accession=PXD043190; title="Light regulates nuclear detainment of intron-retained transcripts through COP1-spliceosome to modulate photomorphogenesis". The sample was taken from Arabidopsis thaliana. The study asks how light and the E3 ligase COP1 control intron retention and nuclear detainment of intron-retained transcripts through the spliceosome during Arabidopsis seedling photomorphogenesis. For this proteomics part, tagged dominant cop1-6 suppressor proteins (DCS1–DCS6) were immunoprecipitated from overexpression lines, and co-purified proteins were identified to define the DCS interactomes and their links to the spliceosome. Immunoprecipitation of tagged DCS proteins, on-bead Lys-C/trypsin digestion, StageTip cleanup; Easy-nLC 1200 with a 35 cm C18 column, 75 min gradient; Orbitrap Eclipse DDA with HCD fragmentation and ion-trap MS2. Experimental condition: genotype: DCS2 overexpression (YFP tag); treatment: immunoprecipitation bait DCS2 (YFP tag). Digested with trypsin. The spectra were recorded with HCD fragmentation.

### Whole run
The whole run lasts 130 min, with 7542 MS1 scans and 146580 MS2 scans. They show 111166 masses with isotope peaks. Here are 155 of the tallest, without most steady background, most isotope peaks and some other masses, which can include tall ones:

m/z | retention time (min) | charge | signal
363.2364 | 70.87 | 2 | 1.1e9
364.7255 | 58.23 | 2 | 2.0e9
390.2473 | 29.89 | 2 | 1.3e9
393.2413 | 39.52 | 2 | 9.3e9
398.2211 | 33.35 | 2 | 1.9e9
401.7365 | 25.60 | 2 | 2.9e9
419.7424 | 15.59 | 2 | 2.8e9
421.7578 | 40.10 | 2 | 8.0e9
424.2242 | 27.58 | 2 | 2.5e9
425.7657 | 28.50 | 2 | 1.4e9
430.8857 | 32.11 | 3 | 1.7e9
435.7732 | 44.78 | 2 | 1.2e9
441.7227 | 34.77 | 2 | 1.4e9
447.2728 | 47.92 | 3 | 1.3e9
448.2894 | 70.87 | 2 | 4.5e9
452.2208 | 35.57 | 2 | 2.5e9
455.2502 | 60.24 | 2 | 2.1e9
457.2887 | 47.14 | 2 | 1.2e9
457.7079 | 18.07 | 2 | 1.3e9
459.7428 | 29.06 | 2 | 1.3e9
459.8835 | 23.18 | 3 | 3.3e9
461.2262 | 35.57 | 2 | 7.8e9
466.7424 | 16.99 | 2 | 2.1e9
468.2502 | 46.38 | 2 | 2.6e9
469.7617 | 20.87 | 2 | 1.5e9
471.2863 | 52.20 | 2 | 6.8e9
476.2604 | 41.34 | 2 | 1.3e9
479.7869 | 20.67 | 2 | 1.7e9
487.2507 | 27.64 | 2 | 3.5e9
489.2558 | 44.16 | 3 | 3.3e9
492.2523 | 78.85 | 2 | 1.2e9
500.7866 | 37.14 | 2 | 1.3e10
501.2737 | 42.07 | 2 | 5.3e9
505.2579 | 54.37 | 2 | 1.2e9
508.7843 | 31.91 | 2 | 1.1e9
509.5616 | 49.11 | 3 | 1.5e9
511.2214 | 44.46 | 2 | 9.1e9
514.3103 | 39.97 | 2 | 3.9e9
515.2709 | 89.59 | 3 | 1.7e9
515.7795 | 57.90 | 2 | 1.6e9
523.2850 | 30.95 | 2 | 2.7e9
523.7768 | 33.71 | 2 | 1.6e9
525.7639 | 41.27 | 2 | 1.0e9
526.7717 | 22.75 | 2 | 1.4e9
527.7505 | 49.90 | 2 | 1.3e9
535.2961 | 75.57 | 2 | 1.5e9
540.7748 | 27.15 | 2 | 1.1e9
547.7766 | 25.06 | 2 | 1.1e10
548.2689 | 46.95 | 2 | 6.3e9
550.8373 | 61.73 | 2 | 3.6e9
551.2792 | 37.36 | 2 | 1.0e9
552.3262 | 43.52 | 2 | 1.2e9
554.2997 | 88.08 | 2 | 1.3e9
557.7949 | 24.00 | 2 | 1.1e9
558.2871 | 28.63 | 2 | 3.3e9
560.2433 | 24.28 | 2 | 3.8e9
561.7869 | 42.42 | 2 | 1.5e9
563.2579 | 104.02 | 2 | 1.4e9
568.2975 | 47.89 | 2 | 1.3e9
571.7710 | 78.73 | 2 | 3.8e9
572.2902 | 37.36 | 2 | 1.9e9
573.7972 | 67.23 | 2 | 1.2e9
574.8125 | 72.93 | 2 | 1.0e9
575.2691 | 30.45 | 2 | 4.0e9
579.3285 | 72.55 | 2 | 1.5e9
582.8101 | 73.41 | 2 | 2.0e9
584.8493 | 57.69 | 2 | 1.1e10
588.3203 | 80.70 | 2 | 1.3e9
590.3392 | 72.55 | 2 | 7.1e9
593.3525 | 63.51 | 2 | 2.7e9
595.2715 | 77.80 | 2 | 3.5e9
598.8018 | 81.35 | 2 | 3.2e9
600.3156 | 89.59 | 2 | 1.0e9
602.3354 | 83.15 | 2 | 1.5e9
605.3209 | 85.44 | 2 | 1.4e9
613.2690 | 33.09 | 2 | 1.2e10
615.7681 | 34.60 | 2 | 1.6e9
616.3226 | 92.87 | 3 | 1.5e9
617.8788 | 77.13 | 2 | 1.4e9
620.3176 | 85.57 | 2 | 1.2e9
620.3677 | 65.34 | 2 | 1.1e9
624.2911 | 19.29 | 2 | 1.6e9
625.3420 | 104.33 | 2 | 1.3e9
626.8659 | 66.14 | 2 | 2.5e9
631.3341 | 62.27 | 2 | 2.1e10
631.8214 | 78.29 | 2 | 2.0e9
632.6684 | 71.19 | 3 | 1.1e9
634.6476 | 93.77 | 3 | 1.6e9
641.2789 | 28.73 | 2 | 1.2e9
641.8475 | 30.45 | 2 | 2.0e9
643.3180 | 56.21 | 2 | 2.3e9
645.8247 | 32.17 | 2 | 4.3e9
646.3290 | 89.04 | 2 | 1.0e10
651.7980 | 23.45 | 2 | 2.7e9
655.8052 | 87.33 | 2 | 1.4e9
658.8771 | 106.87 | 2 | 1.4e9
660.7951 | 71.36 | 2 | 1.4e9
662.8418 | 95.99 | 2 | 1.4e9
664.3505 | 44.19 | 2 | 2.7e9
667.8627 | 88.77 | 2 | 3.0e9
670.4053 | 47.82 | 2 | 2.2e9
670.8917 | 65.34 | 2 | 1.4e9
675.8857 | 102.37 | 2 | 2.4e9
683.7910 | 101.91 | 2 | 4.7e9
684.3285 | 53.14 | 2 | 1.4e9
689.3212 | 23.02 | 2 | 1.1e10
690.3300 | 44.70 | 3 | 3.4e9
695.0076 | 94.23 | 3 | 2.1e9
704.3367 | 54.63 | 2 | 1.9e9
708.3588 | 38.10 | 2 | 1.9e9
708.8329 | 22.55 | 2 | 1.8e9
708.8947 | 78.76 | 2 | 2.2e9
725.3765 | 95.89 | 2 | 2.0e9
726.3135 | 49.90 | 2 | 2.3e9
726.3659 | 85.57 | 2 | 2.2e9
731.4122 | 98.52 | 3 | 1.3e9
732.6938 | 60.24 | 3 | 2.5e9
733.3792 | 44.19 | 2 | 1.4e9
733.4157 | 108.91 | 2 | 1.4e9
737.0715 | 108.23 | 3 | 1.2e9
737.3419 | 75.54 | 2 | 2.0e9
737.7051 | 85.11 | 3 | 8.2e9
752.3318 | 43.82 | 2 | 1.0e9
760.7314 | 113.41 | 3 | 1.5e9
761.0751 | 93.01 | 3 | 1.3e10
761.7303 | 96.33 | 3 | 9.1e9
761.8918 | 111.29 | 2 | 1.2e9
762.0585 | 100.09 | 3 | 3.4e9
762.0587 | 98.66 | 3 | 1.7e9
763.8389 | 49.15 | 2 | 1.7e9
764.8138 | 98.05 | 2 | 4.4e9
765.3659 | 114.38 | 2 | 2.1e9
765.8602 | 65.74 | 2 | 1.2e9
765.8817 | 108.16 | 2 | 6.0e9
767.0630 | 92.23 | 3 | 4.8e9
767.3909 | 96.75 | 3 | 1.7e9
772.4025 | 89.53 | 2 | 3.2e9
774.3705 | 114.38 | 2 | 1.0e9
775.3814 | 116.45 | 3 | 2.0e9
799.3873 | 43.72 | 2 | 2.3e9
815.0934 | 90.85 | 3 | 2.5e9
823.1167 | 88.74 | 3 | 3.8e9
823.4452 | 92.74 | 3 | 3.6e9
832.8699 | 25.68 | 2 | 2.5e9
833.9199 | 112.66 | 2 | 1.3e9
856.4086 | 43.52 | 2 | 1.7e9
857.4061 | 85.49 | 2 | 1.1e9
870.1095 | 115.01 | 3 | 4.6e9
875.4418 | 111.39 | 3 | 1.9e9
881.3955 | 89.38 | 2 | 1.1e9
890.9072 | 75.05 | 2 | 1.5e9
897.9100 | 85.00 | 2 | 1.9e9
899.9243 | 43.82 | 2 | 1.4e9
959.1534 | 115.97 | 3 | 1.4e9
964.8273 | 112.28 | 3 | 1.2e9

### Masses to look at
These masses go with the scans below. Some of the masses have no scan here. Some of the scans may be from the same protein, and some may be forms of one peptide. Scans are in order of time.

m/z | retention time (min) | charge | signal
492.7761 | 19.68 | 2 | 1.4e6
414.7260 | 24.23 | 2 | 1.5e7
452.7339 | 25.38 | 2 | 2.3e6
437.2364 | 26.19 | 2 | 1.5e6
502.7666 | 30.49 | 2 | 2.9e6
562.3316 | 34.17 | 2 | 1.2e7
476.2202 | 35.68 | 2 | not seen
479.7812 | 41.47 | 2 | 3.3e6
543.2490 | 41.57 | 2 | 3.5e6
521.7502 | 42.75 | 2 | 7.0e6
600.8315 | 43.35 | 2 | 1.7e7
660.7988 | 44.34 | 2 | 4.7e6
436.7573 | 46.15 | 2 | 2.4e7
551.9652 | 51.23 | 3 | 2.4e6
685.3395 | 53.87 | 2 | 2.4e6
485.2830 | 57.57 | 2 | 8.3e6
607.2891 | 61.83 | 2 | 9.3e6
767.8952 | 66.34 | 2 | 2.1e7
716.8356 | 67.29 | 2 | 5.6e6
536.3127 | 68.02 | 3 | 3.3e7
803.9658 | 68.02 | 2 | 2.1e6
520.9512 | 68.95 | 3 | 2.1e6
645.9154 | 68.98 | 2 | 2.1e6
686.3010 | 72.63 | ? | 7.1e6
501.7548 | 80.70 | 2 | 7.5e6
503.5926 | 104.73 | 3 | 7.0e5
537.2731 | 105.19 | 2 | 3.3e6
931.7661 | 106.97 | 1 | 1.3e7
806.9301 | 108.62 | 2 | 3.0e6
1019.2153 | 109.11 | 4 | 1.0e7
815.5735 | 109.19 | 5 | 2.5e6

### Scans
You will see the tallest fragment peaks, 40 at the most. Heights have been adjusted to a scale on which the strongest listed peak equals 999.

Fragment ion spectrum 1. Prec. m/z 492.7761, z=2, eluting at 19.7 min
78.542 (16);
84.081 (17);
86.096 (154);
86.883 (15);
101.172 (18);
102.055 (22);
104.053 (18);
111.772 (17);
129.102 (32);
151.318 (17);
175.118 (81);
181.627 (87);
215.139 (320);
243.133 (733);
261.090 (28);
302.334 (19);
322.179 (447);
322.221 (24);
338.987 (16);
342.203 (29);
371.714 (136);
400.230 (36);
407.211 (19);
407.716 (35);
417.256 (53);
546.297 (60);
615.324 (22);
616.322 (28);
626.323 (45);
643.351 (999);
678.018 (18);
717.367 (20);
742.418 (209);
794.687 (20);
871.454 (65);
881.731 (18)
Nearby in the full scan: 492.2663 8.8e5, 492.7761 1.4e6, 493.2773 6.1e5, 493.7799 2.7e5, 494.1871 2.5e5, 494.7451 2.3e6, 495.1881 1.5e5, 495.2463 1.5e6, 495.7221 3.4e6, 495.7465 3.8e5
Candidate peptides:
  LEVPENKR [99%]
Source protein: Large ribosomal subunit protein bL19cy (At5g47190, Q8RXX5) (or a close relative)
Peak labels: 175.118 (y1); 417.256 (y3); 546.297 (y4); 643.351 (y5); 322.179 (y5 2+); 742.418 (y6); 371.714 (y6 2+); 871.454 (y7); 243.133 (b2); 342.203 (b3); 400.230 (y3-NH3); 626.323 (y5-NH3); 215.139 (a2); 84.081 (imm. K-NH3); 86.096 (imm. L/I); 102.055 (imm. E)

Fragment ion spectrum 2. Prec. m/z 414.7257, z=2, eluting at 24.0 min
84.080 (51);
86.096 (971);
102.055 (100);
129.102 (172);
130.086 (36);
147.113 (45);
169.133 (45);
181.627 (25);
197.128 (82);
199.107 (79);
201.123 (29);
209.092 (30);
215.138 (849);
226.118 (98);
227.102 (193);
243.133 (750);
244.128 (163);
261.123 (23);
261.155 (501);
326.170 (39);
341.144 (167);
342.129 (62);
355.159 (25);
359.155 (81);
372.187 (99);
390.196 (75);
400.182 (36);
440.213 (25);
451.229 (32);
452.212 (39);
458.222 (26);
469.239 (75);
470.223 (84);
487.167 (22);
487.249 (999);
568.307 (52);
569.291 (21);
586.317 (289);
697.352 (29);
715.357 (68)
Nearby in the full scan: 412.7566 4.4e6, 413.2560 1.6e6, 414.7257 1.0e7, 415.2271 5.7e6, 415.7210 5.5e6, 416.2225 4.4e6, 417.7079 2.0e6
Compared with scan 1, the neutral mass is about 156.10 Da lighter. Recurring here: that scan's b2. Moved by the same mass, divided by the ion's charge: scan 1's y3 to 261.155 (y2 here), y4 to 390.196 (y3 here), y5 to 487.249 (y4 here), y5 2+ to 244.128 (y4 2+ here), y6 to 586.317 (y5 here).
Candidate peptides:
  LEVPENK [99%]
Source protein: Large ribosomal subunit protein bL19cy (At5g47190, Q8RXX5) (or a close relative)
Peak labels: 147.113 (y1); 261.155 (y2); 390.196 (y3); 487.249 (y4); 244.128 (y4 2+); 586.317 (y5); 715.357 (y6); 243.133 (b2); 129.102 (y1-H2O); 130.086 (y1-NH3); 372.187 (y3-H2O); 469.239 (y4-H2O); 470.223 (y4-NH3); 569.291 (y5-NH3); 697.352 (y6-H2O); 215.138 (a2); 169.133 (internal VP-CO); 197.128 (internal VP); 199.107 (internal PE-CO); 209.092 (internal PE-H2O); 227.102 (internal PE); 326.170 (internal EVP); 341.144 (internal PEN); 440.213 (internal VPEN); 84.080 (imm. K-NH3); 86.096 (imm. L/I); 102.055 (imm. E)

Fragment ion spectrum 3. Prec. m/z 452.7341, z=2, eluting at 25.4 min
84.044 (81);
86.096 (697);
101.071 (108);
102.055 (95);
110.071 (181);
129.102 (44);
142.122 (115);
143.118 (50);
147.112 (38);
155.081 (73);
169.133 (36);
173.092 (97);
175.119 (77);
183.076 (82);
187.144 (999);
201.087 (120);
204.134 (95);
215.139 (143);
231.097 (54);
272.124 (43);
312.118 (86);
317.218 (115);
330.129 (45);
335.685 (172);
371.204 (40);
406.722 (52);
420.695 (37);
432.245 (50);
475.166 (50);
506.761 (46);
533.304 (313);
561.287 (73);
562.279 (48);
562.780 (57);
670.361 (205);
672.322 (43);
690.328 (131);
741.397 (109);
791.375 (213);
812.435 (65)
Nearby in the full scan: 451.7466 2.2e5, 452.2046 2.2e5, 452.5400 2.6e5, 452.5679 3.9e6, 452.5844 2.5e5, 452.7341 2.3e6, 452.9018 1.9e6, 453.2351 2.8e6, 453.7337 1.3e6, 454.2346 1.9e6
Candidate peptides:
  ITEEDLGK [99%]
Source protein: Cytochrome P450 71B2 (CYP71B2, O65788)
Peak labels: 147.112 (y1); 204.134 (y2); 317.218 (y3); 432.245 (y4); 561.287 (y5); 690.328 (y6); 791.375 (y7); 215.139 (b2); 129.102 (y1-H2O); 672.322 (y6-H2O); 187.144 (a2); 231.097 (internal TE); 475.166 (internal TEED); 84.044 (imm. E-H2O); 86.096 (imm. L/I); 102.055 (imm. E)
Probably co-isolated: TIEAEAAHGTVTR, charge 3, m/z 452.57; its peaks: 175.119 (y1); 533.304 (y5); 670.361 (y6); 741.397 (y7); 812.435 (y8)

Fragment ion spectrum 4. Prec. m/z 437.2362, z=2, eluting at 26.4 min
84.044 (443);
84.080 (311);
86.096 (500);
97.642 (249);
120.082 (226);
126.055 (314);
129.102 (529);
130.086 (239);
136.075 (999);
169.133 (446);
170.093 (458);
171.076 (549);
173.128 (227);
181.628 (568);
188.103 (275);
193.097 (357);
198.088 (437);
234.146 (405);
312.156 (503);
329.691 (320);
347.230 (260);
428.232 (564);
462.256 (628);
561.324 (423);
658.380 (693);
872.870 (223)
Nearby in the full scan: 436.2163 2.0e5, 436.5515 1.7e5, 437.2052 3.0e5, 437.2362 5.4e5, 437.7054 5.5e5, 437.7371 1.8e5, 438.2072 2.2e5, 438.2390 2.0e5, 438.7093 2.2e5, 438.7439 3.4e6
Candidate peptides:
  QSPVDLSK [99%]
Source protein: Cytochrome P450 71B2 (CYP71B2, O65788) (or a close relative)
Peak labels: 234.146 (y2); 347.230 (y3); 462.256 (y4); 561.324 (y5); 658.380 (y6); 329.691 (y6 2+); 129.102 (y1-H2O); 130.086 (y1-NH3); 198.088 (b2-H2O); 188.103 (a2); 428.232 (p-H2O 2+); 312.156 (internal PVD); 84.044 (imm. Q-NH3); 84.080 (imm. K-NH3); 86.096 (imm. L/I)

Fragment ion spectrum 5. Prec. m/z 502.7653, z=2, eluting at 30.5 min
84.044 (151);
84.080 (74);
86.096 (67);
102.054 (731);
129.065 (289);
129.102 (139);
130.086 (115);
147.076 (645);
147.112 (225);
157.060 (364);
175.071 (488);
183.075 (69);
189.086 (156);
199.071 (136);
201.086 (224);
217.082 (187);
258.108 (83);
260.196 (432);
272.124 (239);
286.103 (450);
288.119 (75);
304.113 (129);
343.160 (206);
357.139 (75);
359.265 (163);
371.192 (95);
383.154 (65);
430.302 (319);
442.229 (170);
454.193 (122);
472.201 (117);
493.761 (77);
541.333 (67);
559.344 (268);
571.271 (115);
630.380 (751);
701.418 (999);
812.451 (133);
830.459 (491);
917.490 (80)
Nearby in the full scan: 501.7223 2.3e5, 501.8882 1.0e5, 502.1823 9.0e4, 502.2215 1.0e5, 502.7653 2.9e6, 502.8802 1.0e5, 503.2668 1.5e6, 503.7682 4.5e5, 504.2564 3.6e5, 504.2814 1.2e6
Candidate peptides:
  SSEAAEAVLK [99%]
Source protein: Cytochrome P450 71B2 (CYP71B2, O65788)
Peak labels: 147.112 (y1); 260.196 (y2); 359.265 (y3); 430.302 (y4); 559.344 (y5); 630.380 (y6); 701.418 (y7); 830.459 (y8); 917.490 (y9); 175.071 (b2); 304.113 (b3); 129.102 (y1-H2O); 130.086 (y1-NH3); 541.333 (y5-H2O); 812.451 (y8-H2O); 157.060 (b2-H2O); 286.103 (b3-H2O); 357.139 (b4-H2O); 147.076 (a2); 493.761 (p-H2O 2+); 183.075 (internal EA-H2O); 189.086 (internal SE-CO); 199.071 (internal SE-H2O); 201.086 (internal EA); 217.082 (internal SE); 272.124 (internal EAA); 288.119 (internal SEA); 343.160 (internal AAEA); 371.192 (internal AEAV); 84.044 (imm. E-H2O); 84.080 (imm. K-NH3); 86.096 (imm. L/I); 102.054 (imm. E)

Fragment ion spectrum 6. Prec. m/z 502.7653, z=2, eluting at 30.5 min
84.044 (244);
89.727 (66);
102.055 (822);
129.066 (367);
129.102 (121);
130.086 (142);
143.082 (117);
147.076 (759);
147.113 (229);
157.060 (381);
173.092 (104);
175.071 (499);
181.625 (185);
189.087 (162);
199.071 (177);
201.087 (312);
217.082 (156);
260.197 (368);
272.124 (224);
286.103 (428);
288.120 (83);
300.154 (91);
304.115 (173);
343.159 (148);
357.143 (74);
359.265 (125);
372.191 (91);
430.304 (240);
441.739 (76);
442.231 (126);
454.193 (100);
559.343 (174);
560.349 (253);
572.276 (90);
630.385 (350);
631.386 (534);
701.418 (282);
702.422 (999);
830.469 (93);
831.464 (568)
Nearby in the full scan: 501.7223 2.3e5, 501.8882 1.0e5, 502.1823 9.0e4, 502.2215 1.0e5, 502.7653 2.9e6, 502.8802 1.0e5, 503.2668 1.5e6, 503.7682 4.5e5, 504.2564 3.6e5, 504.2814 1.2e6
Same precursor as scan 5 and at about the same time. The peaks in common include scan 5's y1, y2, y3, y4, y5, y6, y7 and y8.
Candidate peptides:
  SSEAAEAVLK [99%]
Source protein: Cytochrome P450 71B2 (CYP71B2, O65788)
Peak labels: 147.113 (y1); 260.197 (y2); 359.265 (y3); 430.304 (y4); 559.343 (y5); 630.385 (y6); 701.418 (y7); 830.469 (y8); 175.071 (b2); 304.115 (b3); 129.102 (y1-H2O); 130.086 (y1-NH3); 157.060 (b2-H2O); 286.103 (b3-H2O); 357.143 (b4-H2O); 147.076 (a2); 143.082 (internal AA); 173.092 (internal EA-CO); 189.087 (internal SE-CO); 199.071 (internal SE-H2O); 201.087 (internal EA); 217.082 (internal SE); 272.124 (internal EAA); 288.120 (internal SEA); 300.154 (internal EAV); 343.159 (internal AAEA); 84.044 (imm. E-H2O); 102.055 (imm. E)

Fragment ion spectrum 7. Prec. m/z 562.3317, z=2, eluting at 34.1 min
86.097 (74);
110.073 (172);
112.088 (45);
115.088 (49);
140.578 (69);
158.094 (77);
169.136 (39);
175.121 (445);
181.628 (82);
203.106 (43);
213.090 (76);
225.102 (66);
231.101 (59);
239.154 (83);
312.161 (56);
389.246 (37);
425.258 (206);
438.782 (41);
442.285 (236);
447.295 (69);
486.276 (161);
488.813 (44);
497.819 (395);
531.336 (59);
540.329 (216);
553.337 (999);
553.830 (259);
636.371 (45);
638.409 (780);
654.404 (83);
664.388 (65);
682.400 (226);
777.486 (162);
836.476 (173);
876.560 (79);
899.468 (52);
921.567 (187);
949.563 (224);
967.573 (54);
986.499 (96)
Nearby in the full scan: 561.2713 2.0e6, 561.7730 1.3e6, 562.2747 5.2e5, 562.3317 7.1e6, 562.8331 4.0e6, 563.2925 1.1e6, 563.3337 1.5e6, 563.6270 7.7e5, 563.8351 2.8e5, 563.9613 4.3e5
Candidate peptides:
  ETVRPVPGLR [99%]
Source protein: Large ribosomal subunit protein bL19cy (At5g47190, Q8RXX5)
Peak labels: 175.121 (y1); 442.285 (y4); 638.409 (y6); 447.295 (y8 2+); 497.819 (y9 2+); 231.101 (b2); 486.276 (b4); 682.400 (b6); 836.476 (b8); 949.563 (b9); 158.094 (y1-NH3); 425.258 (y4-NH3); 777.486 (y7-NH3); 389.246 (y7-NH3 2+); 876.560 (y8-NH3); 438.782 (y8-NH3 2+); 488.813 (y9-H2O 2+); 213.090 (b2-H2O); 312.161 (b3-H2O); 664.388 (b6-H2O); 203.106 (a2); 654.404 (a6); 921.567 (a9); 553.337 (p-H2O 2+); 553.830 (p-NH3 2+); 86.097 (imm. L/I); 112.088 (imm. R-NH3)

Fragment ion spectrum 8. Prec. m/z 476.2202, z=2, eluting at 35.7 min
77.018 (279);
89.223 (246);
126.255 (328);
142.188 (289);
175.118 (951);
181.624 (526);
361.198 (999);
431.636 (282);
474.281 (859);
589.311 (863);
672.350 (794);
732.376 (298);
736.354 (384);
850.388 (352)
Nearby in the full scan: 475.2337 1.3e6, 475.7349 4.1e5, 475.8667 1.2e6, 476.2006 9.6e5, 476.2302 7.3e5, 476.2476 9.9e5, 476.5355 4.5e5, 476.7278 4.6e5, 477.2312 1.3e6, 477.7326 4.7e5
Candidate peptides:
  TNM(+15.99)DLWR [99%]
Source protein: Protein TRIGALACTOSYLDIACYLGLYCEROL 4, chloroplastic (TGD4, Q9M903)
Peak labels: 175.118 (y1); 361.198 (y2); 474.281 (y3); 589.311 (y4); 736.354 (y5); 850.388 (y6); 672.350 (y5-CH4SO)

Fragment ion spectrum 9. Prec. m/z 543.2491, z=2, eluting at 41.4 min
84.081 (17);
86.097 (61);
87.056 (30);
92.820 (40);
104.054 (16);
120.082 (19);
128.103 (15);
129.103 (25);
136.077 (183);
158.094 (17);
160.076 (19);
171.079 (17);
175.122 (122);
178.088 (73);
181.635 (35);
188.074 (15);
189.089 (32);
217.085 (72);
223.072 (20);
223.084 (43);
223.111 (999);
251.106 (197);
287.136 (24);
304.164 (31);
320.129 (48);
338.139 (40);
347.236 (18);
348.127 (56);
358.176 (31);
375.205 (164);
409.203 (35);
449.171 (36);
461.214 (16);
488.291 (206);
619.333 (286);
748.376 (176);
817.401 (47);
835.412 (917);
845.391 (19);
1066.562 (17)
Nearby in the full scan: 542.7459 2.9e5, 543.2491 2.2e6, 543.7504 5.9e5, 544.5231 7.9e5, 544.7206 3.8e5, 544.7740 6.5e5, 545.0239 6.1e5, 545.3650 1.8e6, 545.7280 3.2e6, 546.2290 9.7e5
Candidate peptides:
  SYSEMIAER [99%]
Source protein: DUF6737 domain-containing protein (C24_LOCUS16941, A0A5S9XPA5)
Peak labels: 175.122 (y1); 304.164 (y2); 375.205 (y3); 488.291 (y4); 619.333 (y5); 748.376 (y6); 835.412 (y7); 251.106 (b2); 338.139 (b3); 158.094 (y1-NH3); 287.136 (y2-NH3); 358.176 (y3-NH3); 817.401 (y7-H2O); 409.203 (y7-H2O 2+); 320.129 (b3-H2O); 449.171 (b4-H2O); 223.111 (a2); 189.089 (internal SE-CO); 217.085 (internal SE); 348.127 (internal SEM); 461.214 (internal SEMI); 86.097 (imm. L/I); 104.054 (imm. M); 136.077 (imm. Y)

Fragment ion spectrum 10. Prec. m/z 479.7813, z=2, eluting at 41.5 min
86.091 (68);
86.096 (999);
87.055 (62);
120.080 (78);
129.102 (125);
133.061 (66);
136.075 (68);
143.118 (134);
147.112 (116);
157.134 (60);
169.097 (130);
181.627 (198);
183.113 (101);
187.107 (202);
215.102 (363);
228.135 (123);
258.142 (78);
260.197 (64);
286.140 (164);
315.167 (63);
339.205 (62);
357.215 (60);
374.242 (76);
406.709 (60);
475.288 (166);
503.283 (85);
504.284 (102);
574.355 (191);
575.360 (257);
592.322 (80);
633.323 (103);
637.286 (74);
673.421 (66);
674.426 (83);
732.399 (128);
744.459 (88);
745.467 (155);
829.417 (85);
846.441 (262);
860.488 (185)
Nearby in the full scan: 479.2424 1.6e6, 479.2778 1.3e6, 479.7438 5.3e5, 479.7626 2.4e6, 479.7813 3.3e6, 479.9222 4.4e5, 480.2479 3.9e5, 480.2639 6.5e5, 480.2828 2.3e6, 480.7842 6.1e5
Candidate peptides:
  VDAVVTNLK [99%]
Source protein: Chaperonin CPN60, mitochondrial (CPN60, P29197)
Peak labels: 147.112 (y1); 260.197 (y2); 374.242 (y3); 475.288 (y4); 574.355 (y5); 673.421 (y6); 744.459 (y7); 215.102 (b2); 286.140 (b3); 129.102 (y1-H2O); 357.215 (y3-NH3); 187.107 (a2); 258.142 (a3); 228.135 (internal NL); 315.167 (internal VTN); 86.096 (imm. L/I); 87.055 (imm. N)

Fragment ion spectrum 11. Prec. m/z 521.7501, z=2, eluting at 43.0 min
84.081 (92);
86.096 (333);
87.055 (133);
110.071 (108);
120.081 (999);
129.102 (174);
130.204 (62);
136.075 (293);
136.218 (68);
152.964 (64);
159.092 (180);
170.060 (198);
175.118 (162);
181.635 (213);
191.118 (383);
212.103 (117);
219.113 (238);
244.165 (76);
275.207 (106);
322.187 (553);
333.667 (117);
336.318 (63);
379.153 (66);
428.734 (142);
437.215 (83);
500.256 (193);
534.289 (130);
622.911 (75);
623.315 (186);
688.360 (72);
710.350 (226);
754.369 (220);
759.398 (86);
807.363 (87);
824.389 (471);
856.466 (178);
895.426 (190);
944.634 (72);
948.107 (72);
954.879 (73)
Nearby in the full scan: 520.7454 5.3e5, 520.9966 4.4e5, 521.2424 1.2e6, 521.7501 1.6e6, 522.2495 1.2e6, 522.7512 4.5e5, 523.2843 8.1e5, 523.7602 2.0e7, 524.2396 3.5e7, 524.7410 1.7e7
Candidate peptides:
  FANSSVDFR [99%]
Source protein: Cytochrome P450 71B2 (CYP71B2, O65788)
Peak labels: 175.118 (y1); 322.187 (y2); 437.215 (y3); 623.315 (y5); 710.350 (y6); 824.389 (y7); 895.426 (y8); 219.113 (b2); 807.363 (y7-NH3); 191.118 (a2); 87.055 (imm. N); 120.081 (imm. F)

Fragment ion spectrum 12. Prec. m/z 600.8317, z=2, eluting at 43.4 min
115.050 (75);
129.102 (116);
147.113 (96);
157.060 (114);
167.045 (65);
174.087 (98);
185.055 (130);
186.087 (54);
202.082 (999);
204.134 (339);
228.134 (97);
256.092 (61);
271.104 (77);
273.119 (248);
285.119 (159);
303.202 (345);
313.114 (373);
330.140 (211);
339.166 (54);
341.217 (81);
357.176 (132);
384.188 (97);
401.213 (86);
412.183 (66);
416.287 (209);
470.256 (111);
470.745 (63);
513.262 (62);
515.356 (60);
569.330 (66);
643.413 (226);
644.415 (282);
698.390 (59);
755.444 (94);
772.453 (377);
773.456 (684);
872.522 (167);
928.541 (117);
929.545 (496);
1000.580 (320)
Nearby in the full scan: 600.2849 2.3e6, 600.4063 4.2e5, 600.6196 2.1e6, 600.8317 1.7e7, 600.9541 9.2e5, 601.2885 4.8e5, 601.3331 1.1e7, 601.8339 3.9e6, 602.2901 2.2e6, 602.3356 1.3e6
Candidate peptides:
  SNAGVEGAVIVGK [99%]
Source protein: Chaperonin CPN60, mitochondrial (CPN60, P29197)
Peak labels: 147.113 (y1); 204.134 (y2); 303.202 (y3); 416.287 (y4); 515.356 (y5); 643.413 (y7); 772.453 (y8); 928.541 (y10); 202.082 (b2); 273.119 (b3); 330.140 (b4); 129.102 (y1-H2O); 185.055 (b2-NH3); 256.092 (b3-NH3); 313.114 (b4-NH3); 412.183 (b5-NH3); 174.087 (a2); 186.087 (internal NA); 228.134 (internal AGV); 341.217 (internal GAVI); 357.176 (internal AGVE)

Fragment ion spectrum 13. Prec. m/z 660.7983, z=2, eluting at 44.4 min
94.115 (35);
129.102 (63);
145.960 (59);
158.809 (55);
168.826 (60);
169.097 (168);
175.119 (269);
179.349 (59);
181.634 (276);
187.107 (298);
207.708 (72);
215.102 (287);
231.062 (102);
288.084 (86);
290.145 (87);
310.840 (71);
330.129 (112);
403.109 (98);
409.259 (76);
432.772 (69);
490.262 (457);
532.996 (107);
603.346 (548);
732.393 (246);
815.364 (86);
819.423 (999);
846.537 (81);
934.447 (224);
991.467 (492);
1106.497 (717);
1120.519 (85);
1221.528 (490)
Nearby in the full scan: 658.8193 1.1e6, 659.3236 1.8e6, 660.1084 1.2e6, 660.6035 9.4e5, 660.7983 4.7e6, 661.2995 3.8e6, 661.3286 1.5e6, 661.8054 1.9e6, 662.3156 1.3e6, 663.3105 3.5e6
Candidate peptides:
  VDDGDSEISLDR [99%]
Source protein: Early nodulin-like protein 2 (ENODL2, Q9T076)
Peak labels: 175.119 (y1); 290.145 (y2); 490.262 (y4); 603.346 (y5); 732.393 (y6); 819.423 (y7); 934.447 (y8); 991.467 (y9); 1106.497 (y10); 1221.528 (y11); 215.102 (b2); 330.129 (b3); 187.107 (a2); 231.062 (internal DD); 288.084 (internal DDG); 403.109 (internal DDGD)

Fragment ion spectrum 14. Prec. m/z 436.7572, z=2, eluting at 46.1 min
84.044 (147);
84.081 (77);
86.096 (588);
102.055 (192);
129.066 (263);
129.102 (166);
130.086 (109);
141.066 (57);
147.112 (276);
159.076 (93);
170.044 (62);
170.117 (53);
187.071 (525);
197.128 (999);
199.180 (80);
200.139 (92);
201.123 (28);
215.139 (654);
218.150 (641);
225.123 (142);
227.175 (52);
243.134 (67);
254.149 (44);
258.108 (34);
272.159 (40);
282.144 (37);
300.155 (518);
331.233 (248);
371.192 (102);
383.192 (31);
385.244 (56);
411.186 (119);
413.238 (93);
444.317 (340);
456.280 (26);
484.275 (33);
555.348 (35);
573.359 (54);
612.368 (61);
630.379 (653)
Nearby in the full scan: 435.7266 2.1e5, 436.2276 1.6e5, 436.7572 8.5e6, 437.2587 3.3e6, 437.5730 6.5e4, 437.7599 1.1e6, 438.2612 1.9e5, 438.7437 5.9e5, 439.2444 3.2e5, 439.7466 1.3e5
Candidate peptides:
  EIGELIAK [99%]
Source protein: Chaperonin CPN60, mitochondrial (CPN60, P29197) (or a close relative)
Peak labels: 147.112 (y1); 218.150 (y2); 331.233 (y3); 444.317 (y4); 573.359 (y5); 630.379 (y6); 243.134 (b2); 300.155 (b3); 129.102 (y1-H2O); 130.086 (y1-NH3); 200.139 (y2-H2O); 201.123 (y2-NH3); 555.348 (y5-H2O); 612.368 (y6-H2O); 225.123 (b2-H2O); 282.144 (b3-H2O); 411.186 (b4-H2O); 102.055 (a1); 215.139 (a2); 272.159 (a3); 159.076 (internal GE-CO); 187.071 (internal GE); 199.180 (internal LI-CO); 227.175 (internal LI); 413.238 (internal IGEL); 84.044 (imm. E-H2O); 84.081 (imm. K-NH3); 86.096 (imm. L/I)

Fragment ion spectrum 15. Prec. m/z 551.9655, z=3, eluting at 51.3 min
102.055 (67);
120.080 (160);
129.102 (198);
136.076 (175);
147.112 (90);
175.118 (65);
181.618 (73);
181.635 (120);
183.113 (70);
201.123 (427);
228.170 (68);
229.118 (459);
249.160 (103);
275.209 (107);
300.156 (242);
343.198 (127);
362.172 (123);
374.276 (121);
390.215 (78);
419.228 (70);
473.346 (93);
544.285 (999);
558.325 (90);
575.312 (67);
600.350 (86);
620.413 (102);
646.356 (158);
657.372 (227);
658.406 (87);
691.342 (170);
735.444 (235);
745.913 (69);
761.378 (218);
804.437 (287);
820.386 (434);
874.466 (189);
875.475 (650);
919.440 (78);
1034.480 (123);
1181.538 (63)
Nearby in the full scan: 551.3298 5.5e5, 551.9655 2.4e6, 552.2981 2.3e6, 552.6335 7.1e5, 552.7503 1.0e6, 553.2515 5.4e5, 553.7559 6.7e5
Candidate peptides:
  YIREEEVDFVVKK [99%]
Source protein: Cytochrome P450 71B2 (CYP71B2, O65788)
Peak labels: 147.112 (y1); 275.209 (y2); 374.276 (y3); 473.346 (y4); 620.413 (y5); 735.444 (y6); 745.913 (y12 2+); 691.342 (b5); 820.386 (b6); 919.440 (b7); 1034.480 (b8); 1181.538 (b9); 129.102 (y1-H2O); 544.285 (b4-H2O); 249.160 (a2); 201.123 (internal EV-CO); 228.170 (internal VK); 229.118 (internal EV); 362.172 (internal VDF); 102.055 (imm. E); 120.080 (imm. F); 136.076 (imm. Y)

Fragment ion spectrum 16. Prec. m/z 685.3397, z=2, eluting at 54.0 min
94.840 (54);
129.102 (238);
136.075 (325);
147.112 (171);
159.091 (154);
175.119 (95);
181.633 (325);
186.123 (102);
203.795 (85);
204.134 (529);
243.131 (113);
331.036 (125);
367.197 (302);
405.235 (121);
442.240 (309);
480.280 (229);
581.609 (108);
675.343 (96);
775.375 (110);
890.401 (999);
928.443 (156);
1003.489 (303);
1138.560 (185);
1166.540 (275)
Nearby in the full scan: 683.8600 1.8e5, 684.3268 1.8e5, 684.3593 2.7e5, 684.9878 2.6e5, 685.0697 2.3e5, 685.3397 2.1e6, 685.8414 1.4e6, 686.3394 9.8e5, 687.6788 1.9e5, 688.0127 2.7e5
Candidate peptides:
  RVADGFEDIYGK [99%]
Source protein: DUF6737 domain-containing protein (C24_LOCUS16941, A0A5S9XPA5)
Peak labels: 147.112 (y1); 204.134 (y2); 367.197 (y3); 480.280 (y4); 928.443 (y8); 442.240 (b4); 775.375 (b7); 890.401 (b8); 1003.489 (b9); 1166.540 (b10); 129.102 (y1-H2O); 186.123 (y2-H2O); 1138.560 (a10); 136.075 (imm. Y)

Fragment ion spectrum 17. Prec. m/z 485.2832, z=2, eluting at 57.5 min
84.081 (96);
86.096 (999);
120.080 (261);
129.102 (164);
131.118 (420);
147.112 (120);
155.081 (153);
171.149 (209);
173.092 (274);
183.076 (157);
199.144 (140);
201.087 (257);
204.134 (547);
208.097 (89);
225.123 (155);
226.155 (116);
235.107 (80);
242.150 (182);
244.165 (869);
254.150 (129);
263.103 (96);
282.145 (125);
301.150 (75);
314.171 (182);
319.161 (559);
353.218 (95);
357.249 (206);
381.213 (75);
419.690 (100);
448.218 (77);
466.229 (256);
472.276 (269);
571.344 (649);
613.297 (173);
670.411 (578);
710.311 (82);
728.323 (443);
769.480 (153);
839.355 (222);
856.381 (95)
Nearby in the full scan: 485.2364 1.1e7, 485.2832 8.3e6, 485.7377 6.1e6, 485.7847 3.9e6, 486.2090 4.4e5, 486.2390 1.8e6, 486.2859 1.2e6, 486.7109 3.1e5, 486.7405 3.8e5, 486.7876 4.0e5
Candidate peptides:
  EAVVVDLPK [99%]
Source protein: Chaperonin CPN60, mitochondrial (CPN60, P29197)
Peak labels: 147.112 (y1); 244.165 (y2); 357.249 (y3); 472.276 (y4); 571.344 (y5); 670.411 (y6); 769.480 (y7); 201.087 (b2); 129.102 (y1-H2O); 226.155 (y2-H2O); 183.076 (b2-H2O); 282.145 (b3-H2O); 381.213 (b4-H2O); 173.092 (a2); 171.149 (internal VV-CO); 199.144 (internal VV); 314.171 (internal VVD); 84.081 (imm. K-NH3); 86.096 (imm. L/I)

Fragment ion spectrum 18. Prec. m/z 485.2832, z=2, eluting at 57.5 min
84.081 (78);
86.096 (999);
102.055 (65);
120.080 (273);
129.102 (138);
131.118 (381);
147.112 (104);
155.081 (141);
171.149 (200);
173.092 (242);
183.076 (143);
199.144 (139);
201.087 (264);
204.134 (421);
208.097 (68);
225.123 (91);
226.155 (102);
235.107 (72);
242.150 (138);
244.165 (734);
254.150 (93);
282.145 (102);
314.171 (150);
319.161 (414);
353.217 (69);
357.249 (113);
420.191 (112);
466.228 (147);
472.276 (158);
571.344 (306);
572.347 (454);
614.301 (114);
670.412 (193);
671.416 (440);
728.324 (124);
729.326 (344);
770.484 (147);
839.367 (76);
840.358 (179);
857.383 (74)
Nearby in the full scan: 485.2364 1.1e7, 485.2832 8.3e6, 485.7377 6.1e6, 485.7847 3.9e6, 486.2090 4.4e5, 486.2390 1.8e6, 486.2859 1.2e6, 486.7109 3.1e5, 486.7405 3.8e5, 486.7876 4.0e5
Same precursor as scan 17 and at about the same time. Shared peaks include that scan's b2, y1, y2, y3, y4, y5 and y6.
Candidate peptides:
  EAVVVDLPK [99%]
Source protein: Chaperonin CPN60, mitochondrial (CPN60, P29197)
Peak labels: 147.112 (y1); 244.165 (y2); 357.249 (y3); 472.276 (y4); 571.344 (y5); 670.412 (y6); 201.087 (b2); 129.102 (y1-H2O); 226.155 (y2-H2O); 183.076 (b2-H2O); 282.145 (b3-H2O); 102.055 (a1); 173.092 (a2); 314.171 (internal VVD); 84.081 (imm. K-NH3); 86.096 (imm. L/I)

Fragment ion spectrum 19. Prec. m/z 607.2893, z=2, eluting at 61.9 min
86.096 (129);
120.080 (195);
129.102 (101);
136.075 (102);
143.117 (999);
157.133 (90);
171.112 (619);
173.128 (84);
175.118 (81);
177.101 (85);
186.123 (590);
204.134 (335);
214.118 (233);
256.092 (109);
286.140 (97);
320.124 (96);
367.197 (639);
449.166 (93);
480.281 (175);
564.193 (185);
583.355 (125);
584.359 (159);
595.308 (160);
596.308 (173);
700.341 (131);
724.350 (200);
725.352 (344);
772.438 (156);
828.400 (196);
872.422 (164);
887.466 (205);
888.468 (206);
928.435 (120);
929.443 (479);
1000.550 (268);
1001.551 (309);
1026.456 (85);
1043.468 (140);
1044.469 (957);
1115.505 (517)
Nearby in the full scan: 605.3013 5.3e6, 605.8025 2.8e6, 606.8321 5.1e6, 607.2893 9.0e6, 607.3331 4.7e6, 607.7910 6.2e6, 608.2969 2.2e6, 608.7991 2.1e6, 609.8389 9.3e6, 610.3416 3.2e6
Compared with scan 16, this peptide measures about 156.10 Da lighter. Recurring here: that scan's y2, y3, y4 and y8. Shifted by that mass: that scan's b4 to 286.140 (b3 here).
Candidate peptides:
  VADGFEDIYGK [99%]
Source protein: DUF6737 domain-containing protein (C24_LOCUS16941, A0A5S9XPA5)
Peak labels: 204.134 (y2); 367.197 (y3); 480.281 (y4); 595.308 (y5); 724.350 (y6); 928.435 (y8); 1043.468 (y9); 171.112 (b2); 286.140 (b3); 129.102 (y1-H2O); 186.123 (y2-H2O); 143.117 (a2); 320.124 (internal DGF); 449.166 (internal DGFE); 86.096 (imm. L/I); 120.080 (imm. F); 136.075 (imm. Y)

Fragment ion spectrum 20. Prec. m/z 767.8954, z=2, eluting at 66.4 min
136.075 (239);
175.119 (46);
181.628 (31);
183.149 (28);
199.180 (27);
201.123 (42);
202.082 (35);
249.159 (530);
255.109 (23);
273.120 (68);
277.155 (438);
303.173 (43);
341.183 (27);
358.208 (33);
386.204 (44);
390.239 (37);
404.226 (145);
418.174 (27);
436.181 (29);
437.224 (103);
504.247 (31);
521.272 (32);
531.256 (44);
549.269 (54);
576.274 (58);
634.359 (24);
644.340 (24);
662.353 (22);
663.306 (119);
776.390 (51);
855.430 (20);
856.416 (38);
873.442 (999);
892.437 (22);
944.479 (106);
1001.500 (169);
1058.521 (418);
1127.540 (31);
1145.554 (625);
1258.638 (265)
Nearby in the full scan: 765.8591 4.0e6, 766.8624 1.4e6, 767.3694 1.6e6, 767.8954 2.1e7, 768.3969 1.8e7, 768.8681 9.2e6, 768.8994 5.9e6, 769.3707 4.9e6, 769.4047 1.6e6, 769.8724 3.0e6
Candidate peptides:
  YLLSGGAPLSGDTQR [99%]
Source protein: Long chain acyl-CoA synthetase 9, chloroplastic (LACS9, Q9CAP8)
Peak labels: 175.119 (y1); 404.226 (y3); 576.274 (y5); 663.306 (y6); 776.390 (y7); 873.442 (y8); 437.224 (y8 2+); 944.479 (y9); 1001.500 (y10); 1058.521 (y11); 1145.554 (y12); 1258.638 (y13); 277.155 (b2); 390.239 (b3); 662.353 (b7); 855.430 (y8-H2O); 856.416 (y8-NH3); 1127.540 (y12-H2O); 644.340 (b7-H2O); 249.159 (a2); 634.359 (a7); 201.123 (internal LS); 202.082 (internal SGG); 273.120 (internal SGGA); 136.075 (imm. Y)

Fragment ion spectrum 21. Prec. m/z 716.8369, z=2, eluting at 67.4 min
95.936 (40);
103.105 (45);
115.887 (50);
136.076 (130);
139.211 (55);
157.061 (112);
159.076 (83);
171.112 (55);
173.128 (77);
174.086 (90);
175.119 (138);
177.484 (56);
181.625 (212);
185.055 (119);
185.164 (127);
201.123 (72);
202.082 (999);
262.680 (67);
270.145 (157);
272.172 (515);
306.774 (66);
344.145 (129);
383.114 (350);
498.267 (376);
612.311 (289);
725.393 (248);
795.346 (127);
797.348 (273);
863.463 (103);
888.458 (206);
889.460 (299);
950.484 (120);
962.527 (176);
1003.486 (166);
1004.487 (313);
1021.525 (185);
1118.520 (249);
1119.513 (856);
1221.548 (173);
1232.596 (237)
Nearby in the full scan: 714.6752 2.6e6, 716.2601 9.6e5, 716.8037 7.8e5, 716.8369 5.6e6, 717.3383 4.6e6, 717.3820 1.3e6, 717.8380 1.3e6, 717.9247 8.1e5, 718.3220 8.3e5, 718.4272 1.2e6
Candidate peptides:
  SNIDDYLNPEPR [99%]
Source protein: GPN-loop GTPase 3 (C24_LOCUS17771, A0A5S9XS00)
Peak labels: 175.119 (y1); 272.172 (y2); 498.267 (y4); 612.311 (y5); 725.393 (y6); 888.458 (y7); 1003.486 (y8); 1118.520 (y9); 202.082 (b2); 185.055 (b2-NH3); 174.086 (a2); 344.145 (internal IDD); 136.076 (imm. Y)

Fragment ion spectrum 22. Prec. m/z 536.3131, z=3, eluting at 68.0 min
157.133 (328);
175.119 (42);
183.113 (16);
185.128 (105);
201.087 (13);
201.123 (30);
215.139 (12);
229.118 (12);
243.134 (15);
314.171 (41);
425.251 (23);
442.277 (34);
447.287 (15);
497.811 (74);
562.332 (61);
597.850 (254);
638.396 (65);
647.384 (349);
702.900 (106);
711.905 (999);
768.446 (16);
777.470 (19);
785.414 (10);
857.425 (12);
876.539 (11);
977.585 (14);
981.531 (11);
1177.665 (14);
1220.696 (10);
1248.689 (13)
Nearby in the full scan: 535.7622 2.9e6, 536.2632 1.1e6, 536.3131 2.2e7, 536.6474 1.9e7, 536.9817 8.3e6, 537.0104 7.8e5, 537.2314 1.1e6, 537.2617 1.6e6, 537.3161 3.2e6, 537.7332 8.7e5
Compared with scan 7, the neutral mass is about 483.27 Da heavier. The peaks in common include that scan's y1, y4, y6, y8 2+ and y9 2+.
Candidate peptides:
  AIEVAETVRPVPGLR [99%]
Source protein: Large ribosomal subunit protein bL19cy (At5g47190, Q8RXX5)
Peak labels: 175.119 (y1); 442.277 (y4); 638.396 (y6); 447.287 (y8 2+); 497.811 (y9 2+); 562.332 (y10 2+); 597.850 (y11 2+); 647.384 (y12 2+); 711.905 (y13 2+); 768.446 (y14 2+); 185.128 (b2); 314.171 (b3); 425.251 (y4-NH3); 777.470 (y7-NH3); 876.539 (y8-NH3); 977.585 (y9-NH3); 1177.665 (y11-NH3); 702.900 (y13-H2O 2+); 157.133 (a2); 183.113 (internal TV-H2O); 201.087 (internal AE); 201.123 (internal TV); 215.139 (internal IE-CO); 229.118 (internal EV); 243.134 (internal IE)

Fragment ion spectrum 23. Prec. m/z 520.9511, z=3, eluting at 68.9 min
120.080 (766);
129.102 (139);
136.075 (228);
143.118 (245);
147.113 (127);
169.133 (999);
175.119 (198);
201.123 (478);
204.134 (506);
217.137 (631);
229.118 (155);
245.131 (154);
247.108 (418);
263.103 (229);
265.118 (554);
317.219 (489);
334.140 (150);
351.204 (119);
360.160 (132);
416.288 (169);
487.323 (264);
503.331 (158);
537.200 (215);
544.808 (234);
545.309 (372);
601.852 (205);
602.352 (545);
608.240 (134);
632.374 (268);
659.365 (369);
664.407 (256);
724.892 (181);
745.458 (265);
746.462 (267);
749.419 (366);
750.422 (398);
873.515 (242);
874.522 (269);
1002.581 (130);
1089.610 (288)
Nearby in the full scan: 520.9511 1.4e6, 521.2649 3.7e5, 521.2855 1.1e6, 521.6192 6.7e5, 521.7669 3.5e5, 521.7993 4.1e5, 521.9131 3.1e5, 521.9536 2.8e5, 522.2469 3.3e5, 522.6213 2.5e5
Candidate peptides:
  LMDISQQLETVKR [99%]
Source protein: Long chain acyl-CoA synthetase 9, chloroplastic (LACS9, Q9CAP8)
Peak labels: 175.119 (y1); 503.331 (y4); 632.374 (y5); 745.458 (y6); 873.515 (y7); 544.808 (y9 2+); 245.131 (b2); 360.160 (b3); 217.137 (a2); 874.522 (y7 13C)

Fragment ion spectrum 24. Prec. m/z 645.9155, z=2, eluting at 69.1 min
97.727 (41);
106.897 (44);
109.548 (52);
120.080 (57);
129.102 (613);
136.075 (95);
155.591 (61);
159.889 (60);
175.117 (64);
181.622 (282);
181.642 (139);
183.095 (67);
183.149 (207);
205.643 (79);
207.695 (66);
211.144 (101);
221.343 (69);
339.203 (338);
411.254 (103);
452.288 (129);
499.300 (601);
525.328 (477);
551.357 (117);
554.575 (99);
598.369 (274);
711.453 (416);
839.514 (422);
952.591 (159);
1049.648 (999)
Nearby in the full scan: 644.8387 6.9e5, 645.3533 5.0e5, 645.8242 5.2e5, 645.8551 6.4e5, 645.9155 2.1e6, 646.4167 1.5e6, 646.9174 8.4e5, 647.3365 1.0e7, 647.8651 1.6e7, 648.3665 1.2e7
Candidate peptides:
  KIPLQLVPVQR [99%]
Source protein: Cytochrome P450 71B2 (CYP71B2, O65788)
Peak labels: 175.117 (y1); 499.300 (y4); 598.369 (y5); 711.453 (y6); 839.514 (y7); 952.591 (y8); 1049.648 (y9); 525.328 (y9 2+); 183.149 (internal IP-CO); 211.144 (internal IP); 339.203 (internal PLQ); 452.288 (internal IPLQ); 551.357 (internal PLQLV)

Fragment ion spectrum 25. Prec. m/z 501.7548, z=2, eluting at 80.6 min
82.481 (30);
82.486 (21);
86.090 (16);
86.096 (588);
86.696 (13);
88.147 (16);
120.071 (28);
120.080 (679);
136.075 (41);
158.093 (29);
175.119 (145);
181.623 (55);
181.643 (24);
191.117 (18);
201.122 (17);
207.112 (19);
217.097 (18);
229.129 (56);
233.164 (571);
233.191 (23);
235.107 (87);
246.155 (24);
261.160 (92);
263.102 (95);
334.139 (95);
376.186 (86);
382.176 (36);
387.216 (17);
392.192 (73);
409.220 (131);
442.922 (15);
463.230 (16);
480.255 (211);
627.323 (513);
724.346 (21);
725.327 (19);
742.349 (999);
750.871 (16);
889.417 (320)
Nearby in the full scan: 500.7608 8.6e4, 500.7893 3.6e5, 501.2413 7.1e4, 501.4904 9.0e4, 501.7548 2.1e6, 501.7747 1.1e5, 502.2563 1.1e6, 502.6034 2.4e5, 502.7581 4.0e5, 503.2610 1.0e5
Candidate peptides:
  LFDFAYAR [99%]
Source protein: Long chain acyl-CoA synthetase 9, chloroplastic (LACS9, Q9CAP8)
Peak labels: 175.119 (y1); 246.155 (y2); 409.220 (y3); 480.255 (y4); 627.323 (y5); 742.349 (y6); 889.417 (y7); 261.160 (b2); 376.186 (b3); 158.093 (y1-NH3); 229.129 (y2-NH3); 392.192 (y3-NH3); 463.230 (y4-NH3); 724.346 (y6-H2O); 725.327 (y6-NH3); 233.164 (a2); 207.112 (internal AY-CO); 235.107 (internal AY); 263.102 (internal FD); 334.139 (internal DFA); 382.176 (internal FAY); 86.096 (imm. L/I); 120.080 (imm. F); 136.075 (imm. Y)

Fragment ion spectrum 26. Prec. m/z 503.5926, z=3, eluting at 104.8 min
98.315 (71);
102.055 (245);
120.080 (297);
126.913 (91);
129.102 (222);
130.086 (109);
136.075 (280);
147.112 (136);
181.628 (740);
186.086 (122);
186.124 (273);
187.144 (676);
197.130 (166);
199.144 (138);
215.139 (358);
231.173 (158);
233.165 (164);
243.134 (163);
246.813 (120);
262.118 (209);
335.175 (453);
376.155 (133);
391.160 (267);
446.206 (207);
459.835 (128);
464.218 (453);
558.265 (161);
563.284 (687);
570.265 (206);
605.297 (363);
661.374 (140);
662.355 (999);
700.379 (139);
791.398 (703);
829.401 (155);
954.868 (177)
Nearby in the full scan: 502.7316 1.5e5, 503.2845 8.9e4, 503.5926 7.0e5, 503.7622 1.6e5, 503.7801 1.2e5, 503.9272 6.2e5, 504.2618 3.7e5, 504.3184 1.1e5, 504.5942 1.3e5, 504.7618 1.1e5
Candidate peptides:
  TLFNELEVVEGMK [99%]
Source protein: Chaperonin CPN60, mitochondrial (CPN60, P29197) (or a close relative)
Peak labels: 147.112 (y1); 335.175 (y3); 464.218 (y4); 563.284 (y5); 662.355 (y6); 791.398 (y7); 215.139 (b2); 605.297 (b5); 129.102 (y1-H2O); 130.086 (y1-NH3); 446.206 (y4-H2O); 197.130 (b2-H2O); 187.144 (a2); 199.144 (internal VV); 243.134 (internal EL); 262.118 (internal FN); 391.160 (internal FNE); 102.055 (imm. E); 120.080 (imm. F)

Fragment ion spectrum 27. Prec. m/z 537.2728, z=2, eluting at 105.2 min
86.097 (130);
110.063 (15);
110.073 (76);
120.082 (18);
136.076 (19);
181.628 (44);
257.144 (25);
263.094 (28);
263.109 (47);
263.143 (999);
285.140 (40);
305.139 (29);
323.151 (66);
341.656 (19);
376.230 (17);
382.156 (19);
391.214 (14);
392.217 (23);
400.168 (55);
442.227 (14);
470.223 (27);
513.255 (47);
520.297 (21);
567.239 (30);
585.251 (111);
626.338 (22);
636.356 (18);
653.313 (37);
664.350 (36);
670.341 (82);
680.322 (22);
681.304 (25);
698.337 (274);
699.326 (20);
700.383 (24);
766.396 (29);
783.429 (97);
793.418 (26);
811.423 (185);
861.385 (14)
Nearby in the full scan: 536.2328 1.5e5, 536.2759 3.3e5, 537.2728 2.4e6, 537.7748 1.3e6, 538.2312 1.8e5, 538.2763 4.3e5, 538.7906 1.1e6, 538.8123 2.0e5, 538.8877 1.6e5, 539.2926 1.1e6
Candidate peptides:
  GQHFDLLPF [99%]
Source protein: Cytochrome P450 71B2 (CYP71B2, O65788)
Peak labels: 263.143 (y2); 376.230 (y3); 323.151 (b3); 470.223 (b4); 585.251 (b5); 698.337 (b6); 811.423 (b7); 305.139 (b3-H2O); 567.239 (b5-H2O); 680.322 (b6-H2O); 681.304 (b6-NH3); 793.418 (b7-H2O); 442.227 (a4); 670.341 (a6); 783.429 (a7); 257.144 (internal HF-CO); 263.109 (internal FD); 285.140 (internal HF); 400.168 (internal HFD); 513.255 (internal HFDL); 86.097 (imm. L/I); 110.073 (imm. H); 120.082 (imm. F)

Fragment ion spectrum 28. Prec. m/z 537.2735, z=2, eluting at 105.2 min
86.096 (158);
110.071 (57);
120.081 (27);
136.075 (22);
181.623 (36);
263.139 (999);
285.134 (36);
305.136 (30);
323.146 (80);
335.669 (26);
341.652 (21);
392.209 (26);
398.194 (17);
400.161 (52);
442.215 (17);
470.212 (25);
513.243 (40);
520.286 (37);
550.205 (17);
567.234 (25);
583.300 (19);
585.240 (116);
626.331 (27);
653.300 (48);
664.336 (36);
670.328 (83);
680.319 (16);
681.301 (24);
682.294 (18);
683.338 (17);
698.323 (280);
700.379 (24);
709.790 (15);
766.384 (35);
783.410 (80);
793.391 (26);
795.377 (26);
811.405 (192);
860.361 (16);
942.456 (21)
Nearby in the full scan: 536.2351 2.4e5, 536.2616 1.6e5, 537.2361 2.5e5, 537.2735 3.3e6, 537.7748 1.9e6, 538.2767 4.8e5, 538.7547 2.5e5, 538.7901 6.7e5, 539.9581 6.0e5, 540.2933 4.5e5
Same precursor as scan 27 and at about the same time. The peaks in common include scan 27's b3, b4, b5, b6, b7 and y2.
Candidate peptides:
  GQHFDLLPF [99%]
Source protein: Cytochrome P450 71B2 (CYP71B2, O65788)
Peak labels: 263.139 (y2); 323.146 (b3); 470.212 (b4); 585.240 (b5); 698.323 (b6); 811.405 (b7); 305.136 (b3-H2O); 567.234 (b5-H2O); 680.319 (b6-H2O); 681.301 (b6-NH3); 793.391 (b7-H2O); 670.328 (a6); 783.410 (a7); 285.134 (internal HF); 400.161 (internal HFD); 513.243 (internal HFDL); 86.096 (imm. L/I); 110.071 (imm. H); 120.081 (imm. F)

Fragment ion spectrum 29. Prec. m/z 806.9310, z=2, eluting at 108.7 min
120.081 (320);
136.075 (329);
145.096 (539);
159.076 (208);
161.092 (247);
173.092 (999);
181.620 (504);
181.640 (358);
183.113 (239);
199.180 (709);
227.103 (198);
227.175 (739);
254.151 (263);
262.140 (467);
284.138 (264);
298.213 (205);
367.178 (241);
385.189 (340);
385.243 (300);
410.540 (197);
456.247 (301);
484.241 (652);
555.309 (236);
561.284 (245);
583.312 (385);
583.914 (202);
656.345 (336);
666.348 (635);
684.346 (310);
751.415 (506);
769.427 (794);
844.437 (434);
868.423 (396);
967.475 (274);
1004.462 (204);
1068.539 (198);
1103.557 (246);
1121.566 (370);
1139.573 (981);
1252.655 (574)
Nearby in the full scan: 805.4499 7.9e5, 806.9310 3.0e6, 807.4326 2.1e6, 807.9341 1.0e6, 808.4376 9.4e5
Candidate peptides:
  LLASPWTPESGLVTAA [99%]
Source protein: Long chain acyl-CoA synthetase 9, chloroplastic (LACS9, Q9CAP8)
Peak labels: 161.092 (y2); 262.140 (y3); 844.437 (y9); 227.175 (b2); 298.213 (b3); 385.243 (b4); 769.427 (b7); 1139.573 (b11); 1252.655 (b12); 751.415 (b7-H2O); 1121.566 (b11-H2O); 199.180 (a2); 367.178 (internal PWT-H2O); 385.189 (internal PWT); 484.241 (internal PESGL); 583.312 (internal PESGLV)

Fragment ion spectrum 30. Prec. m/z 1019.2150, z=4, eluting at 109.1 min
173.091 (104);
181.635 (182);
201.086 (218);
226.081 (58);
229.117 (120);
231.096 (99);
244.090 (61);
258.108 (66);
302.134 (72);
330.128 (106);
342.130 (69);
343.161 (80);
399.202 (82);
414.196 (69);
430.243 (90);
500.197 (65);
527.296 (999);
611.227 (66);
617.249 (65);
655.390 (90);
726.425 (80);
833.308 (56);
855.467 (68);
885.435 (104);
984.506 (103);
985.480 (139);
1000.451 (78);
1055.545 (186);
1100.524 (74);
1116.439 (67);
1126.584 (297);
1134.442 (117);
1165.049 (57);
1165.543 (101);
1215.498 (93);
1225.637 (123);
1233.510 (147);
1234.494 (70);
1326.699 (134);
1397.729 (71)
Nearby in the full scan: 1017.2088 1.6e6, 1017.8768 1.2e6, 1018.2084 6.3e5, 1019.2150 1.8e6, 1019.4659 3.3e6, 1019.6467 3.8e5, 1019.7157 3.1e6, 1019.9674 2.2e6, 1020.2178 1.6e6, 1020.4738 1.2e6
Candidate peptides:
  AEESTEGETEAVVENAVETEAEGEGEATVAAEEAKPPWK [99%]
Source protein: Large ribosomal subunit protein bL19cy (At5g47190, Q8RXX5)
Peak labels: 430.243 (y3); 527.296 (y4); 655.390 (y5); 726.425 (y6); 855.467 (y7); 984.506 (y8); 1055.545 (y9); 1126.584 (y10); 1225.637 (y11); 1326.699 (y12); 1397.729 (y13); 885.435 (y17 2+); 985.480 (y19 2+); 1100.524 (y21 2+); 1165.049 (y22 2+); 201.086 (b2); 330.128 (b3); 833.308 (b8); 1134.442 (b11); 1233.510 (b12); 500.197 (b5-H2O); 1116.439 (b11-H2O); 1215.498 (b12-H2O); 173.091 (a2); 302.134 (a3); 226.081 (internal EN-H2O); 229.117 (internal VE); 231.096 (internal TE); 244.090 (internal EN); 258.108 (internal AEG); 343.161 (internal VEN); 414.196 (internal VENA); 1165.543 (y22 2+ 13C)

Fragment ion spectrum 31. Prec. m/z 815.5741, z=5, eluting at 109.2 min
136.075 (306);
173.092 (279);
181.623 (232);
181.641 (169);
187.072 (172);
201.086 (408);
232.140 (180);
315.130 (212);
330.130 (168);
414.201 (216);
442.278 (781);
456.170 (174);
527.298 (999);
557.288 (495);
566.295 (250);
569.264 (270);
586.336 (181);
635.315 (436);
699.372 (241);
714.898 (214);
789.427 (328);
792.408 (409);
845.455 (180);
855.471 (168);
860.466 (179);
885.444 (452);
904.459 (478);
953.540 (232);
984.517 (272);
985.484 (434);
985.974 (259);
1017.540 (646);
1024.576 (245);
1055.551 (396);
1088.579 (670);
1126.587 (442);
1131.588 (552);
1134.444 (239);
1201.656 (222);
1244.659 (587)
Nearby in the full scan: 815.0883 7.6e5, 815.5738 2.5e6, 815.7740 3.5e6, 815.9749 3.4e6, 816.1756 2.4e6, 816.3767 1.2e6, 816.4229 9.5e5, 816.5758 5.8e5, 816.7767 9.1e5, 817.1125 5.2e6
The same neutral mass as scan 30, in a different charge state and at about the same time. The peaks in common include that scan's b11, y4, y7, y8, y9, y10, y17 2+ and y19 2+.
Candidate peptides:
  AEESTEGETEAVVENAVETEAEGEGEATVAAEEAKPPWK [90%]
Source protein: Large ribosomal subunit protein bL19cy (At5g47190, Q8RXX5)
Peak labels: 527.298 (y4); 855.471 (y7); 984.517 (y8); 1055.551 (y9); 1126.587 (y10); 699.372 (y13 2+); 792.408 (y15 2+); 885.444 (y17 2+); 985.484 (y19 2+); 201.086 (b2); 330.130 (b3); 1134.444 (b11); 173.092 (a2); 315.130 (internal ENA); 414.201 (internal VENA)
Probably co-isolated: RSVYEPLQTGLIAIDSM(+15.99)IPIGR, charge 3, m/z 815.77; its peaks: 232.140 (y2); 442.278 (y4); 635.315 (b5); 789.427 (y7); 845.455 (b7); 904.459 (y8); 1017.540 (y9); 1088.579 (y10); 1201.656 (y11); 1244.659 (b11)

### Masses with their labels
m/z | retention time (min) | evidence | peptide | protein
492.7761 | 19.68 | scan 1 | LEVPENKR | At5g47190 (or a close relative)
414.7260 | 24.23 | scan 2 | LEVPENK | At5g47190 (or a close relative)
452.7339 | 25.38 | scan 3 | ITEEDLGK | CYP71B2
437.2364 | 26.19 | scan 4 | QSPVDLSK | CYP71B2 (or a close relative)
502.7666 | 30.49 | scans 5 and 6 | SSEAAEAVLK | CYP71B2
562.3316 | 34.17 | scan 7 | ETVRPVPGLR | At5g47190
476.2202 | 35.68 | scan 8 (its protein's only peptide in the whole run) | TNM(+15.99)DLWR | TGD4 (rests on one peptide)
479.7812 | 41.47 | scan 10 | VDAVVTNLK | CPN60
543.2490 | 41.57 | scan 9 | SYSEMIAER | DUF6737 domain-containing protein (A0A5S9XPA5)
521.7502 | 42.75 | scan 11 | FANSSVDFR | CYP71B2
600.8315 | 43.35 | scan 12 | SNAGVEGAVIVGK | CPN60
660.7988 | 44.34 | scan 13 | VDDGDSEISLDR | ENODL2
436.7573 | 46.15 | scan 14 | EIGELIAK | CPN60 (or a close relative)
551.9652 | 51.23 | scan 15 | YIREEEVDFVVKK | CYP71B2
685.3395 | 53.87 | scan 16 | RVADGFEDIYGK | DUF6737 domain-containing protein (A0A5S9XPA5)
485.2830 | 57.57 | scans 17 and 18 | EAVVVDLPK | CPN60
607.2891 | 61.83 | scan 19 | VADGFEDIYGK | DUF6737 domain-containing protein (A0A5S9XPA5)
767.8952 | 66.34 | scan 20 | YLLSGGAPLSGDTQR | LACS9
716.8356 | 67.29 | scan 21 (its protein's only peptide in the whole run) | SNIDDYLNPEPR | GPN-loop GTPase 3 (A0A5S9XS00) (rests on one peptide)
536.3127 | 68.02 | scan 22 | AIEVAETVRPVPGLR | At5g47190
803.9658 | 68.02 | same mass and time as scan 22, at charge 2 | AIEVAETVRPVPGLR | At5g47190
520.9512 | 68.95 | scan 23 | LMDISQQLETVKR | LACS9
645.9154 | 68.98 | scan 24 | KIPLQLVPVQR | CYP71B2
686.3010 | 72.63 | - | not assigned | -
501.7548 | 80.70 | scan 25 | LFDFAYAR | LACS9
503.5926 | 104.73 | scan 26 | TLFNELEVVEGMK | CPN60 (or a close relative)
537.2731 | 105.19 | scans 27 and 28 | GQHFDLLPF | CYP71B2
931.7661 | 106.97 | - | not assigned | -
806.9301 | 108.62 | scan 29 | LLASPWTPESGLVTAA | LACS9
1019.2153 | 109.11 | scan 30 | AEESTEGETEAVVENAVETEAEGEGEATVAAEEAKPPWK | At5g47190
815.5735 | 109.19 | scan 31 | AEESTEGETEAVVENAVETEAEGEGEATVAAEEAKPPWK | At5g47190

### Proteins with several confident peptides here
- Scans 1, 2, 7, 22, 30 and 31: 5 peptides of Large ribosomal subunit protein bL19cy (At5g47190, Q8RXX5). These scans cover residues 72-110, 126-140 and 149-156 of its 229 residues. 2 of the peptides could also come from a close relative.
- Scans 3, 4, 5, 6, 11, 15, 24, 27 and 28: 7 peptides of Cytochrome P450 71B2 (CYP71B2, O65788). These scans cover residues 80-89, 145-157, 165-172, 345-352, 420-437 and 491-501 of its 502 residues. 1 of the peptides could also come from a close relative.
- Scans 9, 16 and 19: 3 peptides of DUF6737 domain-containing protein (C24_LOCUS16941, A0A5S9XPA5). These scans cover residues 139-147 and 150-161 of its 165 residues.
- Scans 10, 12, 14, 17, 18 and 26: 5 peptides of Chaperonin CPN60, mitochondrial (CPN60, P29197). These scans cover residues 154-162, 187-194, 212-224, 486-498 and 549-557 of its 577 residues. 2 of the peptides could also come from a close relative.
- Scans 20, 23, 25 and 29: 4 peptides of Long chain acyl-CoA synthetase 9, chloroplastic (LACS9, Q9CAP8). These scans cover residues 192-204, 374-381, 419-433 and 655-670 of its 691 residues.